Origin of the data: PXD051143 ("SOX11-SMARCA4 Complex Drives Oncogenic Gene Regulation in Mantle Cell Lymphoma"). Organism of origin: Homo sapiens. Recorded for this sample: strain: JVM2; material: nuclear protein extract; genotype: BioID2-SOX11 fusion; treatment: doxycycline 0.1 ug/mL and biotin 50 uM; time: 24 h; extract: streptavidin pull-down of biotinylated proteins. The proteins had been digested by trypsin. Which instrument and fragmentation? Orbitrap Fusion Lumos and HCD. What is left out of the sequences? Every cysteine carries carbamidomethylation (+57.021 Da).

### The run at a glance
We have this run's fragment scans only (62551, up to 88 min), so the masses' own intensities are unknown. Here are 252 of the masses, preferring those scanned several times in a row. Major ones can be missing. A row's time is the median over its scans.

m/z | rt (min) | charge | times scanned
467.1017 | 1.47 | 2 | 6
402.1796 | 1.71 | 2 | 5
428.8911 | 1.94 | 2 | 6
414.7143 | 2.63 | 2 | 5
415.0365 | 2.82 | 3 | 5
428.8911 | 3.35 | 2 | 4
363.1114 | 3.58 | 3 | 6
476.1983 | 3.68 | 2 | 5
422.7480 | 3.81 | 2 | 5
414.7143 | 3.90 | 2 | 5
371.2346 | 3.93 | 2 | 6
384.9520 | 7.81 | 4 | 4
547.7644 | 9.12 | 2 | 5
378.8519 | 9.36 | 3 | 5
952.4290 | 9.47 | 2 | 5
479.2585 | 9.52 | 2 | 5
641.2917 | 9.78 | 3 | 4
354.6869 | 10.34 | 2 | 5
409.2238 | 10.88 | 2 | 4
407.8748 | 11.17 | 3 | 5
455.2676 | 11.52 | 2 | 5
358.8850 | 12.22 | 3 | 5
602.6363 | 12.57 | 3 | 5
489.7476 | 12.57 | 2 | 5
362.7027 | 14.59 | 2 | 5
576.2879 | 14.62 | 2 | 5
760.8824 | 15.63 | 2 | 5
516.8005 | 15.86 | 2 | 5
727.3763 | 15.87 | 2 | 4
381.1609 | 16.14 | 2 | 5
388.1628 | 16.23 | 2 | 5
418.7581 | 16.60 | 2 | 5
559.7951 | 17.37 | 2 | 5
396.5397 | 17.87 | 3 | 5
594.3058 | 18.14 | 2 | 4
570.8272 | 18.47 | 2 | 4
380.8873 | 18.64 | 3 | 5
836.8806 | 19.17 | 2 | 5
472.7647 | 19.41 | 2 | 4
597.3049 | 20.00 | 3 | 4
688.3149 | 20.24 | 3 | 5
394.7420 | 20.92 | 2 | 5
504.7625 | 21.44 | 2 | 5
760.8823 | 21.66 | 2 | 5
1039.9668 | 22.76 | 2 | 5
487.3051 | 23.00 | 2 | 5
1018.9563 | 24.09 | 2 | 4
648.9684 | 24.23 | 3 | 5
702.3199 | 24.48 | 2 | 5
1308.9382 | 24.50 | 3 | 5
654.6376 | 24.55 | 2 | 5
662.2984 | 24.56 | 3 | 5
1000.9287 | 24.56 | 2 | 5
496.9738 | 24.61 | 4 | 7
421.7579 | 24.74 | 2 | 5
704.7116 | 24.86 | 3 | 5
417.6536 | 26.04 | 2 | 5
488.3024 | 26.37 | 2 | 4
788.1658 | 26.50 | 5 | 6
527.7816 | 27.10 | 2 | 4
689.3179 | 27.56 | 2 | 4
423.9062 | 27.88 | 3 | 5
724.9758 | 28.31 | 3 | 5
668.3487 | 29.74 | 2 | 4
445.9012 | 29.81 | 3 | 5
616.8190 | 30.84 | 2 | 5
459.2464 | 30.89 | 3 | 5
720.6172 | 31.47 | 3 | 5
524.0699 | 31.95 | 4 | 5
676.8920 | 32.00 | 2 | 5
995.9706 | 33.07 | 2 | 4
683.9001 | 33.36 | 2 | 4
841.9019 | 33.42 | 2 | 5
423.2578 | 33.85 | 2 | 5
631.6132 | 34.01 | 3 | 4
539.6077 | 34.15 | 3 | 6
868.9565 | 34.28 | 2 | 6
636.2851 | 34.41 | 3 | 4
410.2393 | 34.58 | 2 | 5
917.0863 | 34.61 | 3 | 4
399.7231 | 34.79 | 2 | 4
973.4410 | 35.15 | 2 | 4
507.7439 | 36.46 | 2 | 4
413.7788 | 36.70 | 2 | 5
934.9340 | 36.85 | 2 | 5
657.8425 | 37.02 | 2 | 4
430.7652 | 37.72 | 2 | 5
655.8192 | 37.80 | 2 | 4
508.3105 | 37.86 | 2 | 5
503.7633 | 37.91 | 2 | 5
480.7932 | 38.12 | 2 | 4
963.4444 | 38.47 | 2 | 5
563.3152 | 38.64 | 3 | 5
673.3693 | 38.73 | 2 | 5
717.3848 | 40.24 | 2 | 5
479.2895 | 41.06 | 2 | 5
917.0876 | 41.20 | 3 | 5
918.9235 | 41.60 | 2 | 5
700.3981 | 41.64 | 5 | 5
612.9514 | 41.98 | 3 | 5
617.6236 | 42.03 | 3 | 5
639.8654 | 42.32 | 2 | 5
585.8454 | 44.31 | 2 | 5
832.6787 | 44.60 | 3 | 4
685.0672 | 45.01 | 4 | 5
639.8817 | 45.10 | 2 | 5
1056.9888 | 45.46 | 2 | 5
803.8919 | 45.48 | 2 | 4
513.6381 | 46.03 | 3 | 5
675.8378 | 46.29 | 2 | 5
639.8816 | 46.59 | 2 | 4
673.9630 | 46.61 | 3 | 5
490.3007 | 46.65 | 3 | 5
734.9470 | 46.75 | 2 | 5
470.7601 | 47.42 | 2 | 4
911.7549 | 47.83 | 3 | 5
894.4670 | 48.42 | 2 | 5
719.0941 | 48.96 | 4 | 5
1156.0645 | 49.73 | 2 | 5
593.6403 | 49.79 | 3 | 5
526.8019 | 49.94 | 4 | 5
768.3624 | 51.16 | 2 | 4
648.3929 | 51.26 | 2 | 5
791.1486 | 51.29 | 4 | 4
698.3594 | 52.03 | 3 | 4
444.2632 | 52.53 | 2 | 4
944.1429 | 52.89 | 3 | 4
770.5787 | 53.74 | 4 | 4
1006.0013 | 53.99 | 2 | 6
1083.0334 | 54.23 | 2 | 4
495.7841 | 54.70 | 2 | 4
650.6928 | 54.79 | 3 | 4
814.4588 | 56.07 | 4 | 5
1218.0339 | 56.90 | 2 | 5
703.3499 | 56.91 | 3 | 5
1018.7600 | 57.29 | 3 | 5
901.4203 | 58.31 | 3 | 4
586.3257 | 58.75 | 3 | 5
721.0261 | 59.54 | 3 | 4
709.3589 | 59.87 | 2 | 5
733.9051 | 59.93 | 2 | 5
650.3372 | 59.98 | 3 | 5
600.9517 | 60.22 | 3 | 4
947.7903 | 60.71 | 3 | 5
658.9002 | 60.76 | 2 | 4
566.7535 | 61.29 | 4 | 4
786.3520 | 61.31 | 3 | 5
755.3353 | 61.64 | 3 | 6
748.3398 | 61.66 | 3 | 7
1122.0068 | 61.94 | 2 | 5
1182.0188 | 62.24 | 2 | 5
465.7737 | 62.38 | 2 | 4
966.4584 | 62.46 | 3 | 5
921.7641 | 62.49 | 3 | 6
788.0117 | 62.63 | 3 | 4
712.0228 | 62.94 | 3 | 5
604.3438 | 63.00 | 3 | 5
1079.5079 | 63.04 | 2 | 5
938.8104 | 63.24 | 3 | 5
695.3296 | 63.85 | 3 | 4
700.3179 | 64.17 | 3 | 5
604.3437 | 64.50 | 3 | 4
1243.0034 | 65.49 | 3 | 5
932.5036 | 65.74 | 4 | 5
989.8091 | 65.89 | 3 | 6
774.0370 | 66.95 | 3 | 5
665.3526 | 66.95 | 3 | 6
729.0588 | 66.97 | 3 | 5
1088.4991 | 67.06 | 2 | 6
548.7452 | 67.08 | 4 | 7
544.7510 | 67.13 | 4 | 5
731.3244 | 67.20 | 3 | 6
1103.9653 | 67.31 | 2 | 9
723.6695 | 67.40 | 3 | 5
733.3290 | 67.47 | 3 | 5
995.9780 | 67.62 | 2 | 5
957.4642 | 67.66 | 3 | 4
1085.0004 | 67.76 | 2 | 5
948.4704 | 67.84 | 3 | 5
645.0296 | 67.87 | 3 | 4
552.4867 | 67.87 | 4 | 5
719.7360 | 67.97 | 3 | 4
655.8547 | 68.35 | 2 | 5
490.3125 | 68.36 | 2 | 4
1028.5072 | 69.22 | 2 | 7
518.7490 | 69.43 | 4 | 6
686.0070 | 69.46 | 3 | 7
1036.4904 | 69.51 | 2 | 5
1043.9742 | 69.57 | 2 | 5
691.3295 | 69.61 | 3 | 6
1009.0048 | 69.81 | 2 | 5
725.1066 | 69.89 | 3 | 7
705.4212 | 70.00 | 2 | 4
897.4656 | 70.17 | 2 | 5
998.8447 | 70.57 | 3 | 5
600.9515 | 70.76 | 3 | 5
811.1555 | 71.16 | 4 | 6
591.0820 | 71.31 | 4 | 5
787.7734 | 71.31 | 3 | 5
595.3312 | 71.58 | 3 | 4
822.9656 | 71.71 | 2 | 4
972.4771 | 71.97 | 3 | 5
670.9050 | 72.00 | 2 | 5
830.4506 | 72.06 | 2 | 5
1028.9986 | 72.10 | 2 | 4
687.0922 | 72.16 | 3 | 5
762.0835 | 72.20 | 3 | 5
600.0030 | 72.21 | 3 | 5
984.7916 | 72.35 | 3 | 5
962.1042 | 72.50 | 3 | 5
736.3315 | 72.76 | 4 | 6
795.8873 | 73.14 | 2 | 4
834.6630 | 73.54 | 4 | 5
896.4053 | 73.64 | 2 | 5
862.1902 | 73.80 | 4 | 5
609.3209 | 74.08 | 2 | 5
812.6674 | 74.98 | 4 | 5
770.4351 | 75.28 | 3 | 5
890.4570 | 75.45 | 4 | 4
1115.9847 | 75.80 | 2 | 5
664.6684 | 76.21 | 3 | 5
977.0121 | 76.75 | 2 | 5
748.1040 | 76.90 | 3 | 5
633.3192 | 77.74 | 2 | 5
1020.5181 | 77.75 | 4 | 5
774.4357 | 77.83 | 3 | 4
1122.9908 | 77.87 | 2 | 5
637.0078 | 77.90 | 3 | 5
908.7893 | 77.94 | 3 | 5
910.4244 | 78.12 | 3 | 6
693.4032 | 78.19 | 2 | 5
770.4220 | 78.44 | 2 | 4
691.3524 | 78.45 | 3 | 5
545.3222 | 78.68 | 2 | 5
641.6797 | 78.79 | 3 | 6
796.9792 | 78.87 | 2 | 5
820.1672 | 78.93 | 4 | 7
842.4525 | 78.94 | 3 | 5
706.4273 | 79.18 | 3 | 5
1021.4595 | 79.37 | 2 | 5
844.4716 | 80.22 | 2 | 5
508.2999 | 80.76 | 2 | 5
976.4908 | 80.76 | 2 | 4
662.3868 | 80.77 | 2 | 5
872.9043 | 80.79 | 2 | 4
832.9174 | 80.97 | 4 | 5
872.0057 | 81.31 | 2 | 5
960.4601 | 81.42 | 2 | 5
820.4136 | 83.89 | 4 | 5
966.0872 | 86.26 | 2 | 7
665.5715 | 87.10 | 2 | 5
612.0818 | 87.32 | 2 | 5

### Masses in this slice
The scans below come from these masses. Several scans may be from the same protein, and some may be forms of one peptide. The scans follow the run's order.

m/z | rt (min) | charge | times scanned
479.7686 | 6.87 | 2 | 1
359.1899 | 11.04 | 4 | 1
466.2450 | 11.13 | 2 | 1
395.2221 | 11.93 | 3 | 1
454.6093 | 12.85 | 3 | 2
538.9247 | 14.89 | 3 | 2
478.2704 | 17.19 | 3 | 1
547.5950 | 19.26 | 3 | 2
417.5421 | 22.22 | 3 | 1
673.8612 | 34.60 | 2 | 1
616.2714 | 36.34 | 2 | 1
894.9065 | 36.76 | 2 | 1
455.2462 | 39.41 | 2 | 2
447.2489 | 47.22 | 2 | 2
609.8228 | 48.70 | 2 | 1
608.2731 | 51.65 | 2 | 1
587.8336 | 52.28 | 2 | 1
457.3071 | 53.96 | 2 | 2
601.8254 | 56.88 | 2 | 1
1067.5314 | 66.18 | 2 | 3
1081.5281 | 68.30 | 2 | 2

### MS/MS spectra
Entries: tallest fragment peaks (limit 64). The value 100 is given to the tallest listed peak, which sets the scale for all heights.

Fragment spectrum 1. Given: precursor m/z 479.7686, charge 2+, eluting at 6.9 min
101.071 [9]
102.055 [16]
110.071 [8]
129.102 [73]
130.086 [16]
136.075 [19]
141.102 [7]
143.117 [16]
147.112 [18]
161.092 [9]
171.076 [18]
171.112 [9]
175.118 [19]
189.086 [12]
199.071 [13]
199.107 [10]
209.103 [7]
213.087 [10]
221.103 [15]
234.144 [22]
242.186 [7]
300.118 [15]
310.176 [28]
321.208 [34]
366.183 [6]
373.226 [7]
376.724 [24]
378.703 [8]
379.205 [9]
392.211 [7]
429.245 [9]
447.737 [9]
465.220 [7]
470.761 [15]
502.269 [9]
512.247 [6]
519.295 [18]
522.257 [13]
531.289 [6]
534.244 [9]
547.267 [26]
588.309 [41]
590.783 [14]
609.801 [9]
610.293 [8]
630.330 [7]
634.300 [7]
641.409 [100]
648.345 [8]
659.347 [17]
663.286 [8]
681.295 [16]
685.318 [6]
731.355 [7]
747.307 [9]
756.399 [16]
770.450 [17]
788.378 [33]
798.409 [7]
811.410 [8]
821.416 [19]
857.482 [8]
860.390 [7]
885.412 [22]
Best hit: TSEPQLKR
Assignment confidence: almost certain
Peak identities: 101.071 = imm. Q; 102.055 = imm. E; 161.092 = a2; 171.076 = b2-H2O; 175.118 = y1; 189.086 = b2; 300.118 = b3-H2O; 321.208 = y5++; 376.724 = y6-H2O++; 429.245 = y7++; 470.761 = precursor-H2O++; 641.409 = y5; 770.450 = y6; 857.482 = y7

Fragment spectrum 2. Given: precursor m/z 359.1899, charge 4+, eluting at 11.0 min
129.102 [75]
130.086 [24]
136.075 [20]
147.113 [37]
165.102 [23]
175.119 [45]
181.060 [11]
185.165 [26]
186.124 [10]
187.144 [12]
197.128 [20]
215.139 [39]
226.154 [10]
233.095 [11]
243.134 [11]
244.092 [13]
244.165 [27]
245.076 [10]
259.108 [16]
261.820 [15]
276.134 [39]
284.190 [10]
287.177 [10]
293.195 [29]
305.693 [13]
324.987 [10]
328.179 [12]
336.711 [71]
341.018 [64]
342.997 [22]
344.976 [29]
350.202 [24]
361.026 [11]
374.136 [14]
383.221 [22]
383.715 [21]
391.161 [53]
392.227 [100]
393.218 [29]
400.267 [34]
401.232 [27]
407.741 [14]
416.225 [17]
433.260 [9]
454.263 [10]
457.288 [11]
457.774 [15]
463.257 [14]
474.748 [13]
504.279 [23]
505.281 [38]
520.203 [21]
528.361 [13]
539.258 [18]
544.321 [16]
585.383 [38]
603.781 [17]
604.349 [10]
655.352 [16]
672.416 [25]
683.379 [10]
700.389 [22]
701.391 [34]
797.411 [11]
Best hit: FQDELESGKRPK
Assignment confidence: almost certain
Peak identities: 129.102 = y1-H2O; 130.086 = y1-NH3; 147.113 = y1; 226.154 = y2-H2O; 244.165 = y2; 259.108 = b2-NH3; 276.134 = b2; 293.195 = y5++; 336.711 = y6++; 374.136 = b3-NH3; 391.161 = b3; 392.227 = y7-H2O++; 400.267 = y3; 401.232 = y7++; 457.774 = y8++; 520.203 = b4; 528.361 = y4; 585.383 = y5; 672.416 = y6

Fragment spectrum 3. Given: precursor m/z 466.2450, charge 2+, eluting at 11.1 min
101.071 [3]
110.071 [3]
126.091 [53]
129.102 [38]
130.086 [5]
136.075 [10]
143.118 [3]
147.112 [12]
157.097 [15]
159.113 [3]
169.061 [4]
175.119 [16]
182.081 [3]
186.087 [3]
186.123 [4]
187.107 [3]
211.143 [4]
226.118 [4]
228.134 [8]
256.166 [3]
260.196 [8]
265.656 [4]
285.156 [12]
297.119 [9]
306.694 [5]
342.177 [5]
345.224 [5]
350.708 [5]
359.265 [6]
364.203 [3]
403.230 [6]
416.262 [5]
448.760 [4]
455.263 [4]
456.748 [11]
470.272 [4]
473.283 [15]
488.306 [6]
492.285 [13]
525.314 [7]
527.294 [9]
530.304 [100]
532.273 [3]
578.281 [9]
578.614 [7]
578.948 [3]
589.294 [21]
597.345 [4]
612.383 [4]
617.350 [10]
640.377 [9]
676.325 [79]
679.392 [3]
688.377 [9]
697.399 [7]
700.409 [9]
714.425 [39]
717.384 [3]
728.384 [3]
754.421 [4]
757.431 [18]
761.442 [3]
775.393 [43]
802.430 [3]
Best hit: GVVSGEVER
Assignment confidence: almost certain
Peak identities: 129.102 = a2; 157.097 = b2; 175.119 = y1; 256.166 = b3; 403.230 = y3; 532.273 = y4; 589.294 = y5; 676.325 = y6; 775.393 = y7

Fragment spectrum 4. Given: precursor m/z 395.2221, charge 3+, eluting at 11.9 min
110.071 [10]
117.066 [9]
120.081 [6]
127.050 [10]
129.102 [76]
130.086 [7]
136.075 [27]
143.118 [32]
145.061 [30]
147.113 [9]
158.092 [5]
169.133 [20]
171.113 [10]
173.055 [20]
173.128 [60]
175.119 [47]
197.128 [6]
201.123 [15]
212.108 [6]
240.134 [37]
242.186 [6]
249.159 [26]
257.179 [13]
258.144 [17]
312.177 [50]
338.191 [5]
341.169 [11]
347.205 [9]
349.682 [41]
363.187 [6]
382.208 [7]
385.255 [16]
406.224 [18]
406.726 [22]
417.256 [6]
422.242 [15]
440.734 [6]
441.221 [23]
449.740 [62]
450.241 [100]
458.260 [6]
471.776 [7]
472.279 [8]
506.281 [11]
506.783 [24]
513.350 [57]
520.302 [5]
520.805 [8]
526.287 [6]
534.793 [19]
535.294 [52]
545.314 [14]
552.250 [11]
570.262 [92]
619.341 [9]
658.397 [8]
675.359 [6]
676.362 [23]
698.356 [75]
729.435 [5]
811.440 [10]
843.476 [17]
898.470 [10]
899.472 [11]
Best hit: GSPVNALQNKR
Assignment confidence: highly likely
Peak identities: 117.066 = a2; 127.050 = b2-H2O; 145.061 = b2; 158.092 = y1-NH3; 175.119 = y1; 347.205 = y9+++; 417.256 = y3; 422.242 = y7++; 471.776 = y8++; 472.279 = y8++ 13C; 520.302 = y9++; 545.314 = y4; 658.397 = y5; 729.435 = y6; 843.476 = y7

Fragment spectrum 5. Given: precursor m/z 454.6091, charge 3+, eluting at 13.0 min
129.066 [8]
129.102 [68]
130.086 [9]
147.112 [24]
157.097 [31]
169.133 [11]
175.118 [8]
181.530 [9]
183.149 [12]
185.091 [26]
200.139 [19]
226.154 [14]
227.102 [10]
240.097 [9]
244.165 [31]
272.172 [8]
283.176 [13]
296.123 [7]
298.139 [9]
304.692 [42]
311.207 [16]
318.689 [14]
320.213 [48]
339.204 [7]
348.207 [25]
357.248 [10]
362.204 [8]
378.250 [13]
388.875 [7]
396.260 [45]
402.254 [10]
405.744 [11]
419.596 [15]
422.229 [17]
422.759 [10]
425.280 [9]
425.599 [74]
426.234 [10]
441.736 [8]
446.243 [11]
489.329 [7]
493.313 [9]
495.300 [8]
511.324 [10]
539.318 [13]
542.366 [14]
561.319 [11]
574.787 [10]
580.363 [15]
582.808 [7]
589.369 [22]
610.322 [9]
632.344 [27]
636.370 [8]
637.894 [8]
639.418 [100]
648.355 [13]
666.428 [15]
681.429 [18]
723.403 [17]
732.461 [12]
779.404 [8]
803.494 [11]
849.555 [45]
Best hit: SPEAKPLPGKLPK
Assignment confidence: almost certain
Peak identities: 129.102 = y1-H2O; 130.086 = y1-NH3; 147.112 = y1; 157.097 = a2; 185.091 = b2; 226.154 = y2-H2O; 244.165 = y2; 283.176 = internal PGK; 296.123 = b3-H2O; 298.139 = internal PEA; 320.213 = y6++; 357.248 = y3; 362.204 = b7++; 396.260 = internal LPGK; 425.280 = y8++; 425.599 = y12+++; 426.234 = internal PEAK; 489.329 = y9++; 493.313 = internal PLPGK; 542.366 = y5; 580.363 = y11-H2O++; 589.369 = y11++; 610.322 = b6; 636.370 = internal PEAKPL; 637.894 = y12++; 639.418 = y6; 723.403 = b7; 849.555 = y8

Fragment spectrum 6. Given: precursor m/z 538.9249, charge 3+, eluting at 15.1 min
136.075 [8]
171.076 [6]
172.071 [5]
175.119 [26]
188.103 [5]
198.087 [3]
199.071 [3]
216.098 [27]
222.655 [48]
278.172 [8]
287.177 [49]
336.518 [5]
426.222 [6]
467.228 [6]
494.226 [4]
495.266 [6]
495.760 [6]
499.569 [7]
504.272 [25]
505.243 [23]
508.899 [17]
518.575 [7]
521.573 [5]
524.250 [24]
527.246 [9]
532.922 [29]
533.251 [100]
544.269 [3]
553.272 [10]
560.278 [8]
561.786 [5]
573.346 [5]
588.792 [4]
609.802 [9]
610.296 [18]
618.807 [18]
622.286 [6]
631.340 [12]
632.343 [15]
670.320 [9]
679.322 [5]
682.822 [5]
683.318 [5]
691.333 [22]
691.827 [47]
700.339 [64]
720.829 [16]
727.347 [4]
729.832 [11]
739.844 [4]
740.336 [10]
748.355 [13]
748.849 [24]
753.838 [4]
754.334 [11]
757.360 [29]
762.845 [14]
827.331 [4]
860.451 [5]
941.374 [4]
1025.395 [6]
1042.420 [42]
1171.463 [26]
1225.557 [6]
Best hit: TNYNDRYDEIRR
Assignment confidence: almost certain
Peak identities: 136.075 = imm. Y; 175.119 = y1; 188.103 = a2; 198.087 = b2-H2O; 199.071 = b2-NH3; 216.098 = b2; 222.655 = y3++; 278.172 = y4-H2O++; 287.177 = y4++; 426.222 = y6++; 467.228 = y10+++; 495.266 = y7-H2O++; 495.760 = y7-NH3++; 504.272 = y7++; 505.243 = y11+++; 532.922 = precursor-H2O+++; 533.251 = precursor-NH3+++; 553.272 = y8-NH3++; 561.786 = y8++; 573.346 = y4; 609.802 = y9-H2O++; 610.296 = y9-NH3++; 618.807 = y9++; 691.333 = y10-H2O++; 691.827 = y10-NH3++; 700.339 = y10++; 720.829 = b11++; 748.355 = y11-H2O++; 748.849 = y11-NH3++; 757.360 = y11++; 1025.395 = b8-NH3; 1042.420 = b8; 1171.463 = b9

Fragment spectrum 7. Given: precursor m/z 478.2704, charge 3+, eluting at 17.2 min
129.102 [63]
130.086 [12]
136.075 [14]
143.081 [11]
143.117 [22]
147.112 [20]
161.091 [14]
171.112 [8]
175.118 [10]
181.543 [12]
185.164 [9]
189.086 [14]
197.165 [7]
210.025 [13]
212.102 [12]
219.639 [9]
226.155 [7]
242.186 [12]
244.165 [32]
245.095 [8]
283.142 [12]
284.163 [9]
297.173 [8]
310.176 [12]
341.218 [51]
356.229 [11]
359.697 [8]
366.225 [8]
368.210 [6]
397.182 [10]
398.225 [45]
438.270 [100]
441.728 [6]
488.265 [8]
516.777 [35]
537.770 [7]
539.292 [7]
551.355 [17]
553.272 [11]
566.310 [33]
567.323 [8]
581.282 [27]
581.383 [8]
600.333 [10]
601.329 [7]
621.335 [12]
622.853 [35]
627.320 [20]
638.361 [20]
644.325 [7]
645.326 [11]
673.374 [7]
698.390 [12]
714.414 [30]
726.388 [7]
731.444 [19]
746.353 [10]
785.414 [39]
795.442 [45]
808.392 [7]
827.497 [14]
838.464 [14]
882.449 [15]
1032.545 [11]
Best hit: LKNPNAPM[Oxidation]LPPPK
Assignment confidence: almost certain
Peak identities: 129.102 = y1-H2O; 130.086 = y1-NH3; 147.112 = y1; 171.112 = y3++; 212.102 = internal NP; 219.639 = y4++; 226.155 = y2-H2O; 242.186 = b2; 244.165 = y2; 245.095 = internal PM[Oxidation]; 283.142 = internal PNA; 284.163 = b5++; 341.218 = y3; 356.229 = b3; 359.697 = b7-NH3++; 366.225 = y7-CH4SO++; 368.210 = b7++; 397.182 = internal NPNA; 398.225 = y7++; 438.270 = y4; 441.728 = b8++; 539.292 = y10++; 551.355 = y5; 567.323 = b5; 621.335 = b6-NH3; 638.361 = b6; 698.390 = y6; 731.444 = y7-CH4SO; 795.442 = y7; 882.449 = b8

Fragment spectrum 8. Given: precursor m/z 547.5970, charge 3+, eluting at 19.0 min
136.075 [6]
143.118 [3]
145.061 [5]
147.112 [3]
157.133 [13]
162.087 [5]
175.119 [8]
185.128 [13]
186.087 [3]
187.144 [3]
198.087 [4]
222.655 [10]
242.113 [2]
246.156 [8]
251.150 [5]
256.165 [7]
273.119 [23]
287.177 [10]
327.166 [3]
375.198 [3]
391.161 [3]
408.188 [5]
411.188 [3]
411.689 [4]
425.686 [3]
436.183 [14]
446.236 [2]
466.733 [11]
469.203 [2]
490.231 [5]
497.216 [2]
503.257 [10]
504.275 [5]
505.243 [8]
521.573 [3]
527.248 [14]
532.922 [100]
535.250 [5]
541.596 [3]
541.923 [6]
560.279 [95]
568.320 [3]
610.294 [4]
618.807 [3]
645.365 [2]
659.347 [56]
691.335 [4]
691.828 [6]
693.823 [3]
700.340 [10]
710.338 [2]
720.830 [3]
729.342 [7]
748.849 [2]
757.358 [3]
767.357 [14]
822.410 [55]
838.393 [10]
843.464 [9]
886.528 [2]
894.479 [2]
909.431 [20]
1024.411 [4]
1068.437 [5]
Best hit: [Delta:H(2)C(2)]-TNYNDRYDEIRR
Assignment confidence: about even
Peak identities: 136.075 = imm. Y; 175.119 = y1; 222.655 = y3++; 242.113 = b2; 287.177 = y4++; 504.275 = y7++; 505.243 = y11+++; 541.596 = precursor-H2O+++; 541.923 = precursor-NH3+++; 610.294 = y9-NH3++; 618.807 = y9++; 691.335 = y10-H2O++; 691.828 = y10-NH3++; 700.340 = y10++; 748.849 = y11-NH3++; 757.358 = y11++; 1068.437 = b8

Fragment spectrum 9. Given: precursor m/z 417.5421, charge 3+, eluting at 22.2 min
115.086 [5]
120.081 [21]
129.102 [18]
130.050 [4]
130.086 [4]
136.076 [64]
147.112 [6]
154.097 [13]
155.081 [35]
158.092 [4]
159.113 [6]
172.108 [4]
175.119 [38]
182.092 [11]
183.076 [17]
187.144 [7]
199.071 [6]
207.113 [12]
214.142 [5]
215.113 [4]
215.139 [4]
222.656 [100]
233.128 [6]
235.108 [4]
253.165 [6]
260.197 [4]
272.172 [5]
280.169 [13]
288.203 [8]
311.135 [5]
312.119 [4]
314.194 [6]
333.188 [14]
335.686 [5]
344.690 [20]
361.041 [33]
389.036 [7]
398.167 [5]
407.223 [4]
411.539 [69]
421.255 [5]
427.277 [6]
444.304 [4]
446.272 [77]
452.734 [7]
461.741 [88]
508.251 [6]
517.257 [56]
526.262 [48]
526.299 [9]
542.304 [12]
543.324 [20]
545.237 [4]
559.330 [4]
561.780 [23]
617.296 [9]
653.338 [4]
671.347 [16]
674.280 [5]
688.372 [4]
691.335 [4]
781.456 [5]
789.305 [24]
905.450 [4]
Best hit: QAESFEDLRR
Assignment confidence: almost certain
Peak identities: 120.081 = imm. F; 158.092 = y1-NH3; 172.108 = a2; 175.119 = y1; 182.092 = b2-H2O; 183.076 = b2-NH3; 207.113 = internal SF-CO; 214.142 = y3-NH3++; 222.656 = y3++; 235.108 = internal SF; 280.169 = y4++; 311.135 = b3-H2O; 312.119 = b3-NH3; 314.194 = y2-NH3; 335.686 = y5-H2O++; 344.690 = y5++; 398.167 = b4-H2O; 411.539 = precursor-H2O+++; 427.277 = y3-NH3; 444.304 = y3; 452.734 = y7-H2O++; 461.741 = y7++; 517.257 = y8-H2O++; 526.262 = y8++; 542.304 = y4-NH3; 545.237 = b5-H2O; 559.330 = y4; 561.780 = y9++; 671.347 = y5-NH3; 674.280 = b6-H2O; 688.372 = y5; 789.305 = b7-H2O; 905.450 = y7-NH3

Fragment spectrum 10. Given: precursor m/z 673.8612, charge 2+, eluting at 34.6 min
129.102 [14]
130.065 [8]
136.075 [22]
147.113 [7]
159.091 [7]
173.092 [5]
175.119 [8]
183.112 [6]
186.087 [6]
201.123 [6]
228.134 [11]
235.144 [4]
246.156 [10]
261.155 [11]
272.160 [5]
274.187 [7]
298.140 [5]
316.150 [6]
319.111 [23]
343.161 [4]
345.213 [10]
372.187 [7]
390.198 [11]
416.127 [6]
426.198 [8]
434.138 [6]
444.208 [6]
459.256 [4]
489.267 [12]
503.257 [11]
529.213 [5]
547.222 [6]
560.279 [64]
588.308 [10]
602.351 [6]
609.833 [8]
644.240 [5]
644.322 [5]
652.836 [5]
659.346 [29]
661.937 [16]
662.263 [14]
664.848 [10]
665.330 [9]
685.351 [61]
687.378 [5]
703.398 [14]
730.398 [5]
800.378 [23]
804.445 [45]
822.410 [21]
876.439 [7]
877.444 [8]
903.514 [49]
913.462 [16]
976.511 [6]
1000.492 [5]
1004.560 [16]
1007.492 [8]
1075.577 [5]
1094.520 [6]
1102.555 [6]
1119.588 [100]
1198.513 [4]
Best hit: AGVN[Deamidated]TVTTLVENK
Assignment confidence: almost certain
Peak identities: 129.102 = y1-H2O; 147.113 = y1; 228.134 = b3; 261.155 = y2; 298.140 = internal VN[Deamidated]T-H2O; 316.150 = internal VN[Deamidated]T; 343.161 = b4; 372.187 = y3-H2O; 390.198 = y3; 426.198 = b5-H2O; 444.208 = b5; 489.267 = y4; 602.351 = y5; 609.833 = y11++; 644.322 = b7; 703.398 = y6; 804.445 = y7; 903.514 = y8; 1004.560 = y9; 1102.555 = y10-NH3; 1119.588 = y10

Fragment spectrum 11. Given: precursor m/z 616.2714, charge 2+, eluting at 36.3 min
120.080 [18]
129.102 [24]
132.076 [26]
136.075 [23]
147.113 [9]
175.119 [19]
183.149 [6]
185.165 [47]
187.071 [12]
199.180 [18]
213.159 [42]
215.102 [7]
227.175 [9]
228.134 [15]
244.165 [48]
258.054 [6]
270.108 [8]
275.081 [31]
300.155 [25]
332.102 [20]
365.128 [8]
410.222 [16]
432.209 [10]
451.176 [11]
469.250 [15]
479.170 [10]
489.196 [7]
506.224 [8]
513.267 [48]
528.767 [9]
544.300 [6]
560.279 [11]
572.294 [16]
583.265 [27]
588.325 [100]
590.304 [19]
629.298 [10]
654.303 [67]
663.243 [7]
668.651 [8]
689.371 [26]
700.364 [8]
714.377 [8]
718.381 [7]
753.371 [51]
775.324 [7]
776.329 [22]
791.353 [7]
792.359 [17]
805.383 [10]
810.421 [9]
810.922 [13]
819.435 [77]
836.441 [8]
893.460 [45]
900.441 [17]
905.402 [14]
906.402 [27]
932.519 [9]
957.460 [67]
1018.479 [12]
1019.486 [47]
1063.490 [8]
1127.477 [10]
Best hit: NCGFVAFM[Oxidation]NR
Assignment confidence: almost certain
Peak identities: 120.080 = imm. F; 175.119 = y1; 258.054 = b2-NH3; 275.081 = b2; 332.102 = b3; 365.128 = internal CGF; 451.176 = a4; 479.170 = b4; 583.265 = y4; 590.304 = y5-CH4SO; 654.303 = y5; 689.371 = y6-CH4SO; 753.371 = y6; 836.441 = y7-CH4SO; 893.460 = y8-CH4SO; 900.441 = y7; 957.460 = y8
Apparently also in the isolation window: LVLNYDPGDPK, 2+, precursor 615.82. Ions: 147.113 = y1; 213.159 = b2; 244.165 = y2; 513.267 = y5; 718.381 = b6; 791.353 = y7; 905.402 = y8; 1018.479 = y9

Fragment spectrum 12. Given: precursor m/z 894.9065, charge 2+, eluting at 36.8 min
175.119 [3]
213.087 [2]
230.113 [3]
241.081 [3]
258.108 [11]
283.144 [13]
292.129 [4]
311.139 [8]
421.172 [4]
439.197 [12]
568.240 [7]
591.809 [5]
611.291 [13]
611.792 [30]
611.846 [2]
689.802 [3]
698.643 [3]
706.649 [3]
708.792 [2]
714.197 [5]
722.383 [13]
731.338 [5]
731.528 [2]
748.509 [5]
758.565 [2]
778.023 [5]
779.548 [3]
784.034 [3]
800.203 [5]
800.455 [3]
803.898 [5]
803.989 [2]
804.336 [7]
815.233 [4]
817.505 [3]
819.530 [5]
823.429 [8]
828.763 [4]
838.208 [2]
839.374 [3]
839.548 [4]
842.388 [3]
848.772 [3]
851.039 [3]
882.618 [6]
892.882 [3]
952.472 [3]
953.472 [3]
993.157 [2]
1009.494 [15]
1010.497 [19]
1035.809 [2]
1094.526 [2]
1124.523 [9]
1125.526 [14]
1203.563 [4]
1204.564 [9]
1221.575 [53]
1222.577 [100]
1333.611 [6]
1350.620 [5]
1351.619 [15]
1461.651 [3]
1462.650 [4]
Best hit: FYQEPN[Deamidated]GETPSSLYR
Assignment confidence: almost certain
Peak identities: 175.119 = y1; 283.144 = a2; 311.139 = b2; 421.172 = internal YQE; 439.197 = b3; 568.240 = b4; 611.291 = y11++; 722.383 = y6; 823.429 = y7; 952.472 = y8; 953.472 = y8 13C; 1009.494 = y9; 1010.497 = y9 13C; 1124.523 = y10; 1203.563 = y11-H2O; 1221.575 = y11; 1350.620 = y12; 1461.651 = y13-NH3; 1462.650 = y13-NH3 13C

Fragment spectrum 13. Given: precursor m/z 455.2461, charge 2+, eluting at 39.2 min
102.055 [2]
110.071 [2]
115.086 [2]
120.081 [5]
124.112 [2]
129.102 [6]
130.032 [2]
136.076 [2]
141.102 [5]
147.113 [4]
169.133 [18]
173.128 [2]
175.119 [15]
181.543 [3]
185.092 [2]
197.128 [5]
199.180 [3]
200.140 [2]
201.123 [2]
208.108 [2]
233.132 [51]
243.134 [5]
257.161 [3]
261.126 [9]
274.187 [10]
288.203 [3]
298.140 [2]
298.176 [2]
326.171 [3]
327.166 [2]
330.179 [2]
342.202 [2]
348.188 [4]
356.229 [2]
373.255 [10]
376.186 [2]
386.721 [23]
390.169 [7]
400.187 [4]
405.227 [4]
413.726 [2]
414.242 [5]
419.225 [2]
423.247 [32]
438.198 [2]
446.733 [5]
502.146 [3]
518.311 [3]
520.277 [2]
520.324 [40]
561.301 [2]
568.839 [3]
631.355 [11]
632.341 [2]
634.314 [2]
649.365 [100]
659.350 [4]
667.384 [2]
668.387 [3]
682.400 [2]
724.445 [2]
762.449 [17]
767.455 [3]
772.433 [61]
Best hit: M[Oxidation]IEFVVR
Assignment confidence: almost certain
Peak identities: 102.055 = imm. E; 120.081 = imm. F; 175.119 = y1; 197.128 = b2-CH4SO; 233.132 = a2; 243.134 = internal IE; 257.161 = y2-NH3; 261.126 = b2; 274.187 = y2; 326.171 = b3-CH4SO; 356.229 = y3-NH3; 373.255 = y3; 376.186 = internal EFV; 390.169 = b3; 423.247 = precursor-CH4SO++; 446.733 = precursor-NH3++; 520.324 = y4; 631.355 = y5-H2O; 632.341 = y5-NH3; 649.365 = y5; 762.449 = y6

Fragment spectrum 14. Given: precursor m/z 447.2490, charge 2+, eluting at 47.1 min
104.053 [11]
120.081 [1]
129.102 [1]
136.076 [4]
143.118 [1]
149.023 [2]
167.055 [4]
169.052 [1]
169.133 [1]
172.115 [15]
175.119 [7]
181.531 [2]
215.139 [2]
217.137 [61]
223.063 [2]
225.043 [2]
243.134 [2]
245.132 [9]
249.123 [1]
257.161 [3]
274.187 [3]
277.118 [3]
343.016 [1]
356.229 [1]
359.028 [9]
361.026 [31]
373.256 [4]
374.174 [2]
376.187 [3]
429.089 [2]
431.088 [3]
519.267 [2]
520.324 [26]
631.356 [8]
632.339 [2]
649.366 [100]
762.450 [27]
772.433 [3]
Relative to scan 13, this peptide measures about 15.99 Da lighter. Recurring here: that scan's y1, y2, y3, y4, y5 and y6. Shifted by that mass: scan 13's b2 to 245.132, b3 to 374.174.
Best hit: MIEFVVR
Assignment confidence: almost certain
Peak identities: 104.053 = imm. M; 120.081 = imm. F; 175.119 = y1; 215.139 = internal IE-CO; 217.137 = a2; 243.134 = internal IE; 245.132 = b2; 249.123 = internal EF-CO; 257.161 = y2-NH3; 274.187 = y2; 277.118 = internal EF; 356.229 = y3-NH3; 373.256 = y3; 374.174 = b3; 376.187 = internal EFV; 520.324 = y4; 631.356 = y5-H2O; 632.339 = y5-NH3; 649.366 = y5; 762.450 = y6

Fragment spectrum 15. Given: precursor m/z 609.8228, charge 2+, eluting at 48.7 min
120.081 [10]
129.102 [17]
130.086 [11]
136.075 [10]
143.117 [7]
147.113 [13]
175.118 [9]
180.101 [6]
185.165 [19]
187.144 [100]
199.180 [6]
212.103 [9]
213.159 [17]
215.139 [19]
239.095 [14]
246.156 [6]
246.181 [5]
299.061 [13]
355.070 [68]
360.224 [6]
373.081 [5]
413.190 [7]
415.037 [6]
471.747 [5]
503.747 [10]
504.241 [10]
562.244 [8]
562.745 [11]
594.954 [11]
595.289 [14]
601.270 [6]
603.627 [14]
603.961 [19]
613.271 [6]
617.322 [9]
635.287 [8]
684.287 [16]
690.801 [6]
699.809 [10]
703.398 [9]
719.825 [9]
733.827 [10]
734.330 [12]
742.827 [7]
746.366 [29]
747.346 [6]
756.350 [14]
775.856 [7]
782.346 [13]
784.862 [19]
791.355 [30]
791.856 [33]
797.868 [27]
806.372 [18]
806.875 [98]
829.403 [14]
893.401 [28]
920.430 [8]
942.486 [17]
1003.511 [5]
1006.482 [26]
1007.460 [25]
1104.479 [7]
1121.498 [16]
Best hit: VLLM[Oxidation]ELEEAR
Assignment confidence: almost certain
Peak identities: 175.118 = y1; 185.165 = a2; 213.159 = b2; 246.156 = y2; 471.747 = y8-CH4SO++; 503.747 = y8++; 504.241 = y4; 617.322 = y5; 746.366 = y6; 829.403 = y7-CH4SO; 893.401 = y7; 942.486 = y8-CH4SO; 1006.482 = y8

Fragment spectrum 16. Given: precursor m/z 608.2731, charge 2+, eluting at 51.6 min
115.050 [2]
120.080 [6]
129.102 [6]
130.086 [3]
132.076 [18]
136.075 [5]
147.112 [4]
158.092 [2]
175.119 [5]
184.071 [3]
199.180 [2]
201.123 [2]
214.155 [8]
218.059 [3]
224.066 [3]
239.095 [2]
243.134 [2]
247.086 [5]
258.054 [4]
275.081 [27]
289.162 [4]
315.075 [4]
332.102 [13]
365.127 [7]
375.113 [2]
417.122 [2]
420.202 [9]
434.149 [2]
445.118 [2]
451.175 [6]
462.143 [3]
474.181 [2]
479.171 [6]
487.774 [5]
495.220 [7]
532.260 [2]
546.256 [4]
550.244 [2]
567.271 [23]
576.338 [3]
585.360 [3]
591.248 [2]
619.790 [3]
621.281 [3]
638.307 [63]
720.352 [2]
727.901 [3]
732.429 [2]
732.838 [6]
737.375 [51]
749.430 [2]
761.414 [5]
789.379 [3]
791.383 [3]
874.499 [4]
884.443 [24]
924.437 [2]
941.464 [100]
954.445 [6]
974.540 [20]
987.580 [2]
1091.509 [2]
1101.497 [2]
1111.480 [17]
Relative to scan 11, the neutral mass is about 16.00 Da lighter. Recurring here: that scan's b2, b3, b4 and y1. Moved by the same mass: that scan's y4 to 567.271, y5 to 638.307, y6 to 737.375, y7 to 884.443, y8 to 941.464.
Best hit: NCGFVAFMNR
Assignment confidence: almost certain
Peak identities: 120.080 = imm. F; 158.092 = y1-NH3; 175.119 = y1; 218.059 = internal CG; 247.086 = a2; 258.054 = b2-NH3; 275.081 = b2; 289.162 = y2; 315.075 = b3-NH3; 332.102 = b3; 365.127 = internal CGF; 420.202 = y3; 451.175 = a4; 462.143 = b4-NH3; 479.171 = b4; 550.244 = y4-NH3; 567.271 = y4; 621.281 = y5-NH3; 638.307 = y5; 720.352 = y6-NH3; 737.375 = y6; 884.443 = y7; 924.437 = y8-NH3; 941.464 = y8; 1101.497 = y9
Apparently also in the isolation window: VREWYGYHFPELVK, 3+, precursor 608.31. Ions: 147.112 = y1; 585.360 = y5; 732.429 = y6; 791.383 = b6; 954.445 = b7; 1091.509 = b8

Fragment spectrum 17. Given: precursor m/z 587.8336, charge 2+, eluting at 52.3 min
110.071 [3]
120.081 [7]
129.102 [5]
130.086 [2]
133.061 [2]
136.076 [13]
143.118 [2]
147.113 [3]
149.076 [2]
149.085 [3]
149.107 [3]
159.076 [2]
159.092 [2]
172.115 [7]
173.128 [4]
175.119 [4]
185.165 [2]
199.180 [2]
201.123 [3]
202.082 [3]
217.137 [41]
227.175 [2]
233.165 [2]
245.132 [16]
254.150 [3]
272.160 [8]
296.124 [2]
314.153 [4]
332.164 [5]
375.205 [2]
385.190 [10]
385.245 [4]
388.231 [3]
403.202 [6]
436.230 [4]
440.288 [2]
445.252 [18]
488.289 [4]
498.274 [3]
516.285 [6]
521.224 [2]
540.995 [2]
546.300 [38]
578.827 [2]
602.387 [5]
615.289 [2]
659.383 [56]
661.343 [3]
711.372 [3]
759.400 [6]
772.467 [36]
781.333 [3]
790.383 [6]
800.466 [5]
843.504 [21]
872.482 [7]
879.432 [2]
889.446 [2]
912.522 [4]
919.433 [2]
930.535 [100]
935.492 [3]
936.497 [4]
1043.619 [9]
Best hit: MLSALLTGVNR
Assignment confidence: almost certain
Peak identities: 159.076 = internal SA; 173.128 = internal LS-CO; 175.119 = y1; 199.180 = internal LL-CO; 201.123 = internal LS; 217.137 = a2; 227.175 = internal LL; 245.132 = b2; 254.150 = internal LSA-H2O; 272.160 = internal LSA; 314.153 = b3-H2O; 332.164 = b3; 375.205 = a4; 385.190 = b4-H2O; 385.245 = internal LSAL; 388.231 = y3; 403.202 = b4; 445.252 = y4; 488.289 = a5; 498.274 = b5-H2O; 516.285 = b5; 546.300 = y5; 578.827 = precursor-H2O++; 659.383 = y6; 772.467 = y7; 843.504 = y8; 912.522 = y9-H2O; 930.535 = y9; 1043.619 = y10

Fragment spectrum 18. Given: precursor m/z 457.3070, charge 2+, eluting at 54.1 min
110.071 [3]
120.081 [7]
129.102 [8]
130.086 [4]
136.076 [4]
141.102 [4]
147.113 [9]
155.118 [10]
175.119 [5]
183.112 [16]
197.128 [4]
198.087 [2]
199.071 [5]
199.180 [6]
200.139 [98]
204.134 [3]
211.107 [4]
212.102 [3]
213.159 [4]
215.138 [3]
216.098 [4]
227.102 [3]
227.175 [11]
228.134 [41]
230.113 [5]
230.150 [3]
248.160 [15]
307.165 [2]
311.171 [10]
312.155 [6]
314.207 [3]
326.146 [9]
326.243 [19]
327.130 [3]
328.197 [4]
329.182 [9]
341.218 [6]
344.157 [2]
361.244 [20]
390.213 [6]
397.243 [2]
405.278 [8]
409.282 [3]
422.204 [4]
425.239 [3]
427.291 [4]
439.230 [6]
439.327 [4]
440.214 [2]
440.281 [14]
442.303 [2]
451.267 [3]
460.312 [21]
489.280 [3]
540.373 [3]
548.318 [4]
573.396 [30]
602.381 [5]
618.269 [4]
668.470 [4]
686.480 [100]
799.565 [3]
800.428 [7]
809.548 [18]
Best hit: NILIVLTK
Assignment confidence: almost certain
Peak identities: 129.102 = y1-H2O; 130.086 = y1-NH3; 147.113 = y1; 197.128 = internal LT-H2O; 199.180 = internal IL-CO; 200.139 = a2; 211.107 = b2-NH3; 213.159 = internal IV; 215.138 = internal LT; 227.175 = internal IL; 228.134 = b2; 230.150 = y2-H2O; 248.160 = y2; 314.207 = internal VLT; 326.243 = internal LIV; 341.218 = b3; 361.244 = y3; 427.291 = internal IVLT; 439.327 = internal ILIV; 442.303 = y4-H2O; 460.312 = y4; 573.396 = y5; 668.470 = y6-H2O; 686.480 = y6; 799.565 = y7

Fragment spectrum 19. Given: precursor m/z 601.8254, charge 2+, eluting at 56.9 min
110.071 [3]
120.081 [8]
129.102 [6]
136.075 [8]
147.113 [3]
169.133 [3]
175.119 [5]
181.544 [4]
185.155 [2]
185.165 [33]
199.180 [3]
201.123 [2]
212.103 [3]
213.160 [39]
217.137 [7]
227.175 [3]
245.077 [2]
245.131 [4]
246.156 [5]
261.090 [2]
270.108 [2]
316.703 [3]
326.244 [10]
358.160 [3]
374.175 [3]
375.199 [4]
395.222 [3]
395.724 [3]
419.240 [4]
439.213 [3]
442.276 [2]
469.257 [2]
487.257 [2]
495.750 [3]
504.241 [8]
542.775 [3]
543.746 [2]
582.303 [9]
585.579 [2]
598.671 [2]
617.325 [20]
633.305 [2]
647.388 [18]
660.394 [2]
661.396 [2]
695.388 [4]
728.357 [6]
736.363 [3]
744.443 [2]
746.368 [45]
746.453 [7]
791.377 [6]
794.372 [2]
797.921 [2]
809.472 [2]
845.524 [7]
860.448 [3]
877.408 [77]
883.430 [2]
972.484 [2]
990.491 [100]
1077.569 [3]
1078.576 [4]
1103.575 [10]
Against scan 15, this peptide measures about 15.99 Da lighter. Shared peaks include that scan's b2, y1, y2, y4, y5 and y6. Moved by the same mass, divided by the ion's charge: that scan's y7 to 877.408, y8 to 990.491, y8++ to 495.750.
Best hit: VLLMELEEAR
Assignment confidence: almost certain
Peak identities: 175.119 = y1; 185.165 = a2; 199.180 = internal LL-CO; 213.160 = b2; 217.137 = internal LM-CO; 227.175 = internal LL; 245.131 = internal LM; 246.156 = y2; 261.090 = internal ME; 326.244 = b3; 374.175 = internal LME; 375.199 = y3; 487.257 = internal LLME; 495.750 = y8++; 504.241 = y4; 617.325 = y5; 728.357 = y6-H2O; 746.368 = y6; 877.408 = y7; 972.484 = y8-H2O; 990.491 = y8; 1103.575 = y9

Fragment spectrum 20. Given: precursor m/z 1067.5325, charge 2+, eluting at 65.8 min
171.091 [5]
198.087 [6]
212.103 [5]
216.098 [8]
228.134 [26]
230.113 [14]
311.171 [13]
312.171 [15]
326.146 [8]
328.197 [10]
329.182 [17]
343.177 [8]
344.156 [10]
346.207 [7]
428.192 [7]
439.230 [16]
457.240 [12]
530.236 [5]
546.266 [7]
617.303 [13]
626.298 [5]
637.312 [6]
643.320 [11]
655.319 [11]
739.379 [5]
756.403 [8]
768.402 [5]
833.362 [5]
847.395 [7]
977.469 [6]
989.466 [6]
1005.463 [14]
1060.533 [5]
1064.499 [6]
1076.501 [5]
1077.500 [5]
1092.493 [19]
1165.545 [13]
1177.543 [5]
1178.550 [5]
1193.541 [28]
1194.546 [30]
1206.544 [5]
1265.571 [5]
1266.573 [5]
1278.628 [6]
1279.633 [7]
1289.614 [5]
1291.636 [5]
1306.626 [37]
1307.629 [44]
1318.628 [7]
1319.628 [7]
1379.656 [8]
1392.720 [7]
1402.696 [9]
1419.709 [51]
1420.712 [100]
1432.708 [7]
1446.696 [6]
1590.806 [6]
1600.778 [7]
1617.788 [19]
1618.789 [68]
Best hit: NITAQVSIQNNLFEEQER picked at isotope +1
Assignment confidence: about even
Peak identities: 228.134 = b2; 311.171 = b3-H2O; 329.182 = b3; 1064.499 = y8; 1178.550 = y9; 1306.626 = y10; 1307.629 = y10 13C; 1419.709 = y11; 1420.712 = y11 13C

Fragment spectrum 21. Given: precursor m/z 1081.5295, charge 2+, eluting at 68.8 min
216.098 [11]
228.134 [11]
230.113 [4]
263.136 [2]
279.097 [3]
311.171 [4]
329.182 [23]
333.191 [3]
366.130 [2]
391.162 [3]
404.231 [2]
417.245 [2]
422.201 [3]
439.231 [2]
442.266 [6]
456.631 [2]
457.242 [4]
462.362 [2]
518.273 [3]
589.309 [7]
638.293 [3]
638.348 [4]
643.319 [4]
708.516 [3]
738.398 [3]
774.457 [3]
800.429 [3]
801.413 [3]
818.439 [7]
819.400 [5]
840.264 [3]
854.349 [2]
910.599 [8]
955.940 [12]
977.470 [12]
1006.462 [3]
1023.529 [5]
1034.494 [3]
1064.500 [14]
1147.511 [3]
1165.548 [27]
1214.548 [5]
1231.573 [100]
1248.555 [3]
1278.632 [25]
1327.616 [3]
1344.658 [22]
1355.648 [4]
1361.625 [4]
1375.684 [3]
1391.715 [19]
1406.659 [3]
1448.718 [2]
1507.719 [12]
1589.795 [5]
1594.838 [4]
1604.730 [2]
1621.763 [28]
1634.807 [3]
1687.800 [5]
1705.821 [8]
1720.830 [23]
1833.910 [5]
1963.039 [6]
Best hit: ASLGQAS[Formyl]IQNGKDSLTM[Oxidation]PGSR
Assignment confidence: less likely
Peak identities: 311.171 = b4-H2O; 329.182 = b4; 439.231 = b5-H2O; 457.242 = b5; 800.429 = y8-CH4SO; 1278.632 = y12; 1406.659 = y13; 1634.807 = y15; 1687.800 = y16-H2O; 1705.821 = y16; 1833.910 = y17

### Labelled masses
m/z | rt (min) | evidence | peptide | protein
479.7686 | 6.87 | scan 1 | TSEPQLKR | C11orf98
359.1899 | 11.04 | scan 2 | FQDELESGKRPK | U2SURP
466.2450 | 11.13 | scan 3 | GVVSGEVER | CEBPZ
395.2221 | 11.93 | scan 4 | GSPVNALQNKR | THOC2
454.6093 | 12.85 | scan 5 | SPEAKPLPGKLPK | NOP2
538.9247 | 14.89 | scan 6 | TNYNDRYDEIRR | RPL7A
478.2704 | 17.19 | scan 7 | LKNPNAPM[Oxidation]LPPPK | U2SURP
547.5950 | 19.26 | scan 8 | [Delta:H(2)C(2)]-TNYNDRYDEIRR (only a guess) | RPL7A, if the peptide is right
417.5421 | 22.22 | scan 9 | QAESFEDLRR | THOC2
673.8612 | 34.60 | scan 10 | AGVN[Deamidated]TVTTLVENK | RPL7A
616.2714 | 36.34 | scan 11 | NCGFVAFM[Oxidation]NR | U2SURP
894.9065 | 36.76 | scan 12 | FYQEPN[Deamidated]GETPSSLYR | THOC2
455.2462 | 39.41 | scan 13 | M[Oxidation]IEFVVR | U2SURP
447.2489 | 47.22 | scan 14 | MIEFVVR | U2SURP
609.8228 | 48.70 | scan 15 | VLLM[Oxidation]ELEEAR | TPR
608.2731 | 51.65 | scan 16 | NCGFVAFMNR | U2SURP
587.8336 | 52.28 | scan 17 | MLSALLTGVNR | CEBPZ
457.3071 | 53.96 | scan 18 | NILIVLTK | THOC2
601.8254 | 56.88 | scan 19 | VLLMELEEAR | TPR
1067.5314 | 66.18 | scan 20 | NITAQVSIQNNLFEEQER picked at isotope +1 (uncertain) | -
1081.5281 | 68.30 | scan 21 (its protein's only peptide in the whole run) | ASLGQAS[Formyl]IQNGKDSLTM[Oxidation]PGSR (only a guess) | MARK2, if the peptide is right (rests on one peptide)

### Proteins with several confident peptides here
- Scans 2, 7, 11, 13, 14 and 16: 4 peptides of U2 snRNP-associated SURP motif-containing protein (U2SURP, O15042). These scans cover residues 319-328, 391-403, 434-440 and 854-865 of its 1029 residues.
- Scans 3 and 17: 2 peptides of CCAAT/enhancer-binding protein zeta (CEBPZ, Q03701). These scans cover residues 418-426 and 482-492 of its 1054 residues.
- Scans 4, 9, 12 and 18: 4 peptides of THO complex subunit 2 (THOC2, Q8NI27). These scans cover residues 254-268, 406-416, 420-429 and 1122-1129 of its 1593 residues.
- Scans 6 and 10: 2 peptides of Large ribosomal subunit protein eL8 (RPL7A, P62424). These scans cover residues 138-150 and 224-235 of its 266 residues. Scan 8 may belong here too.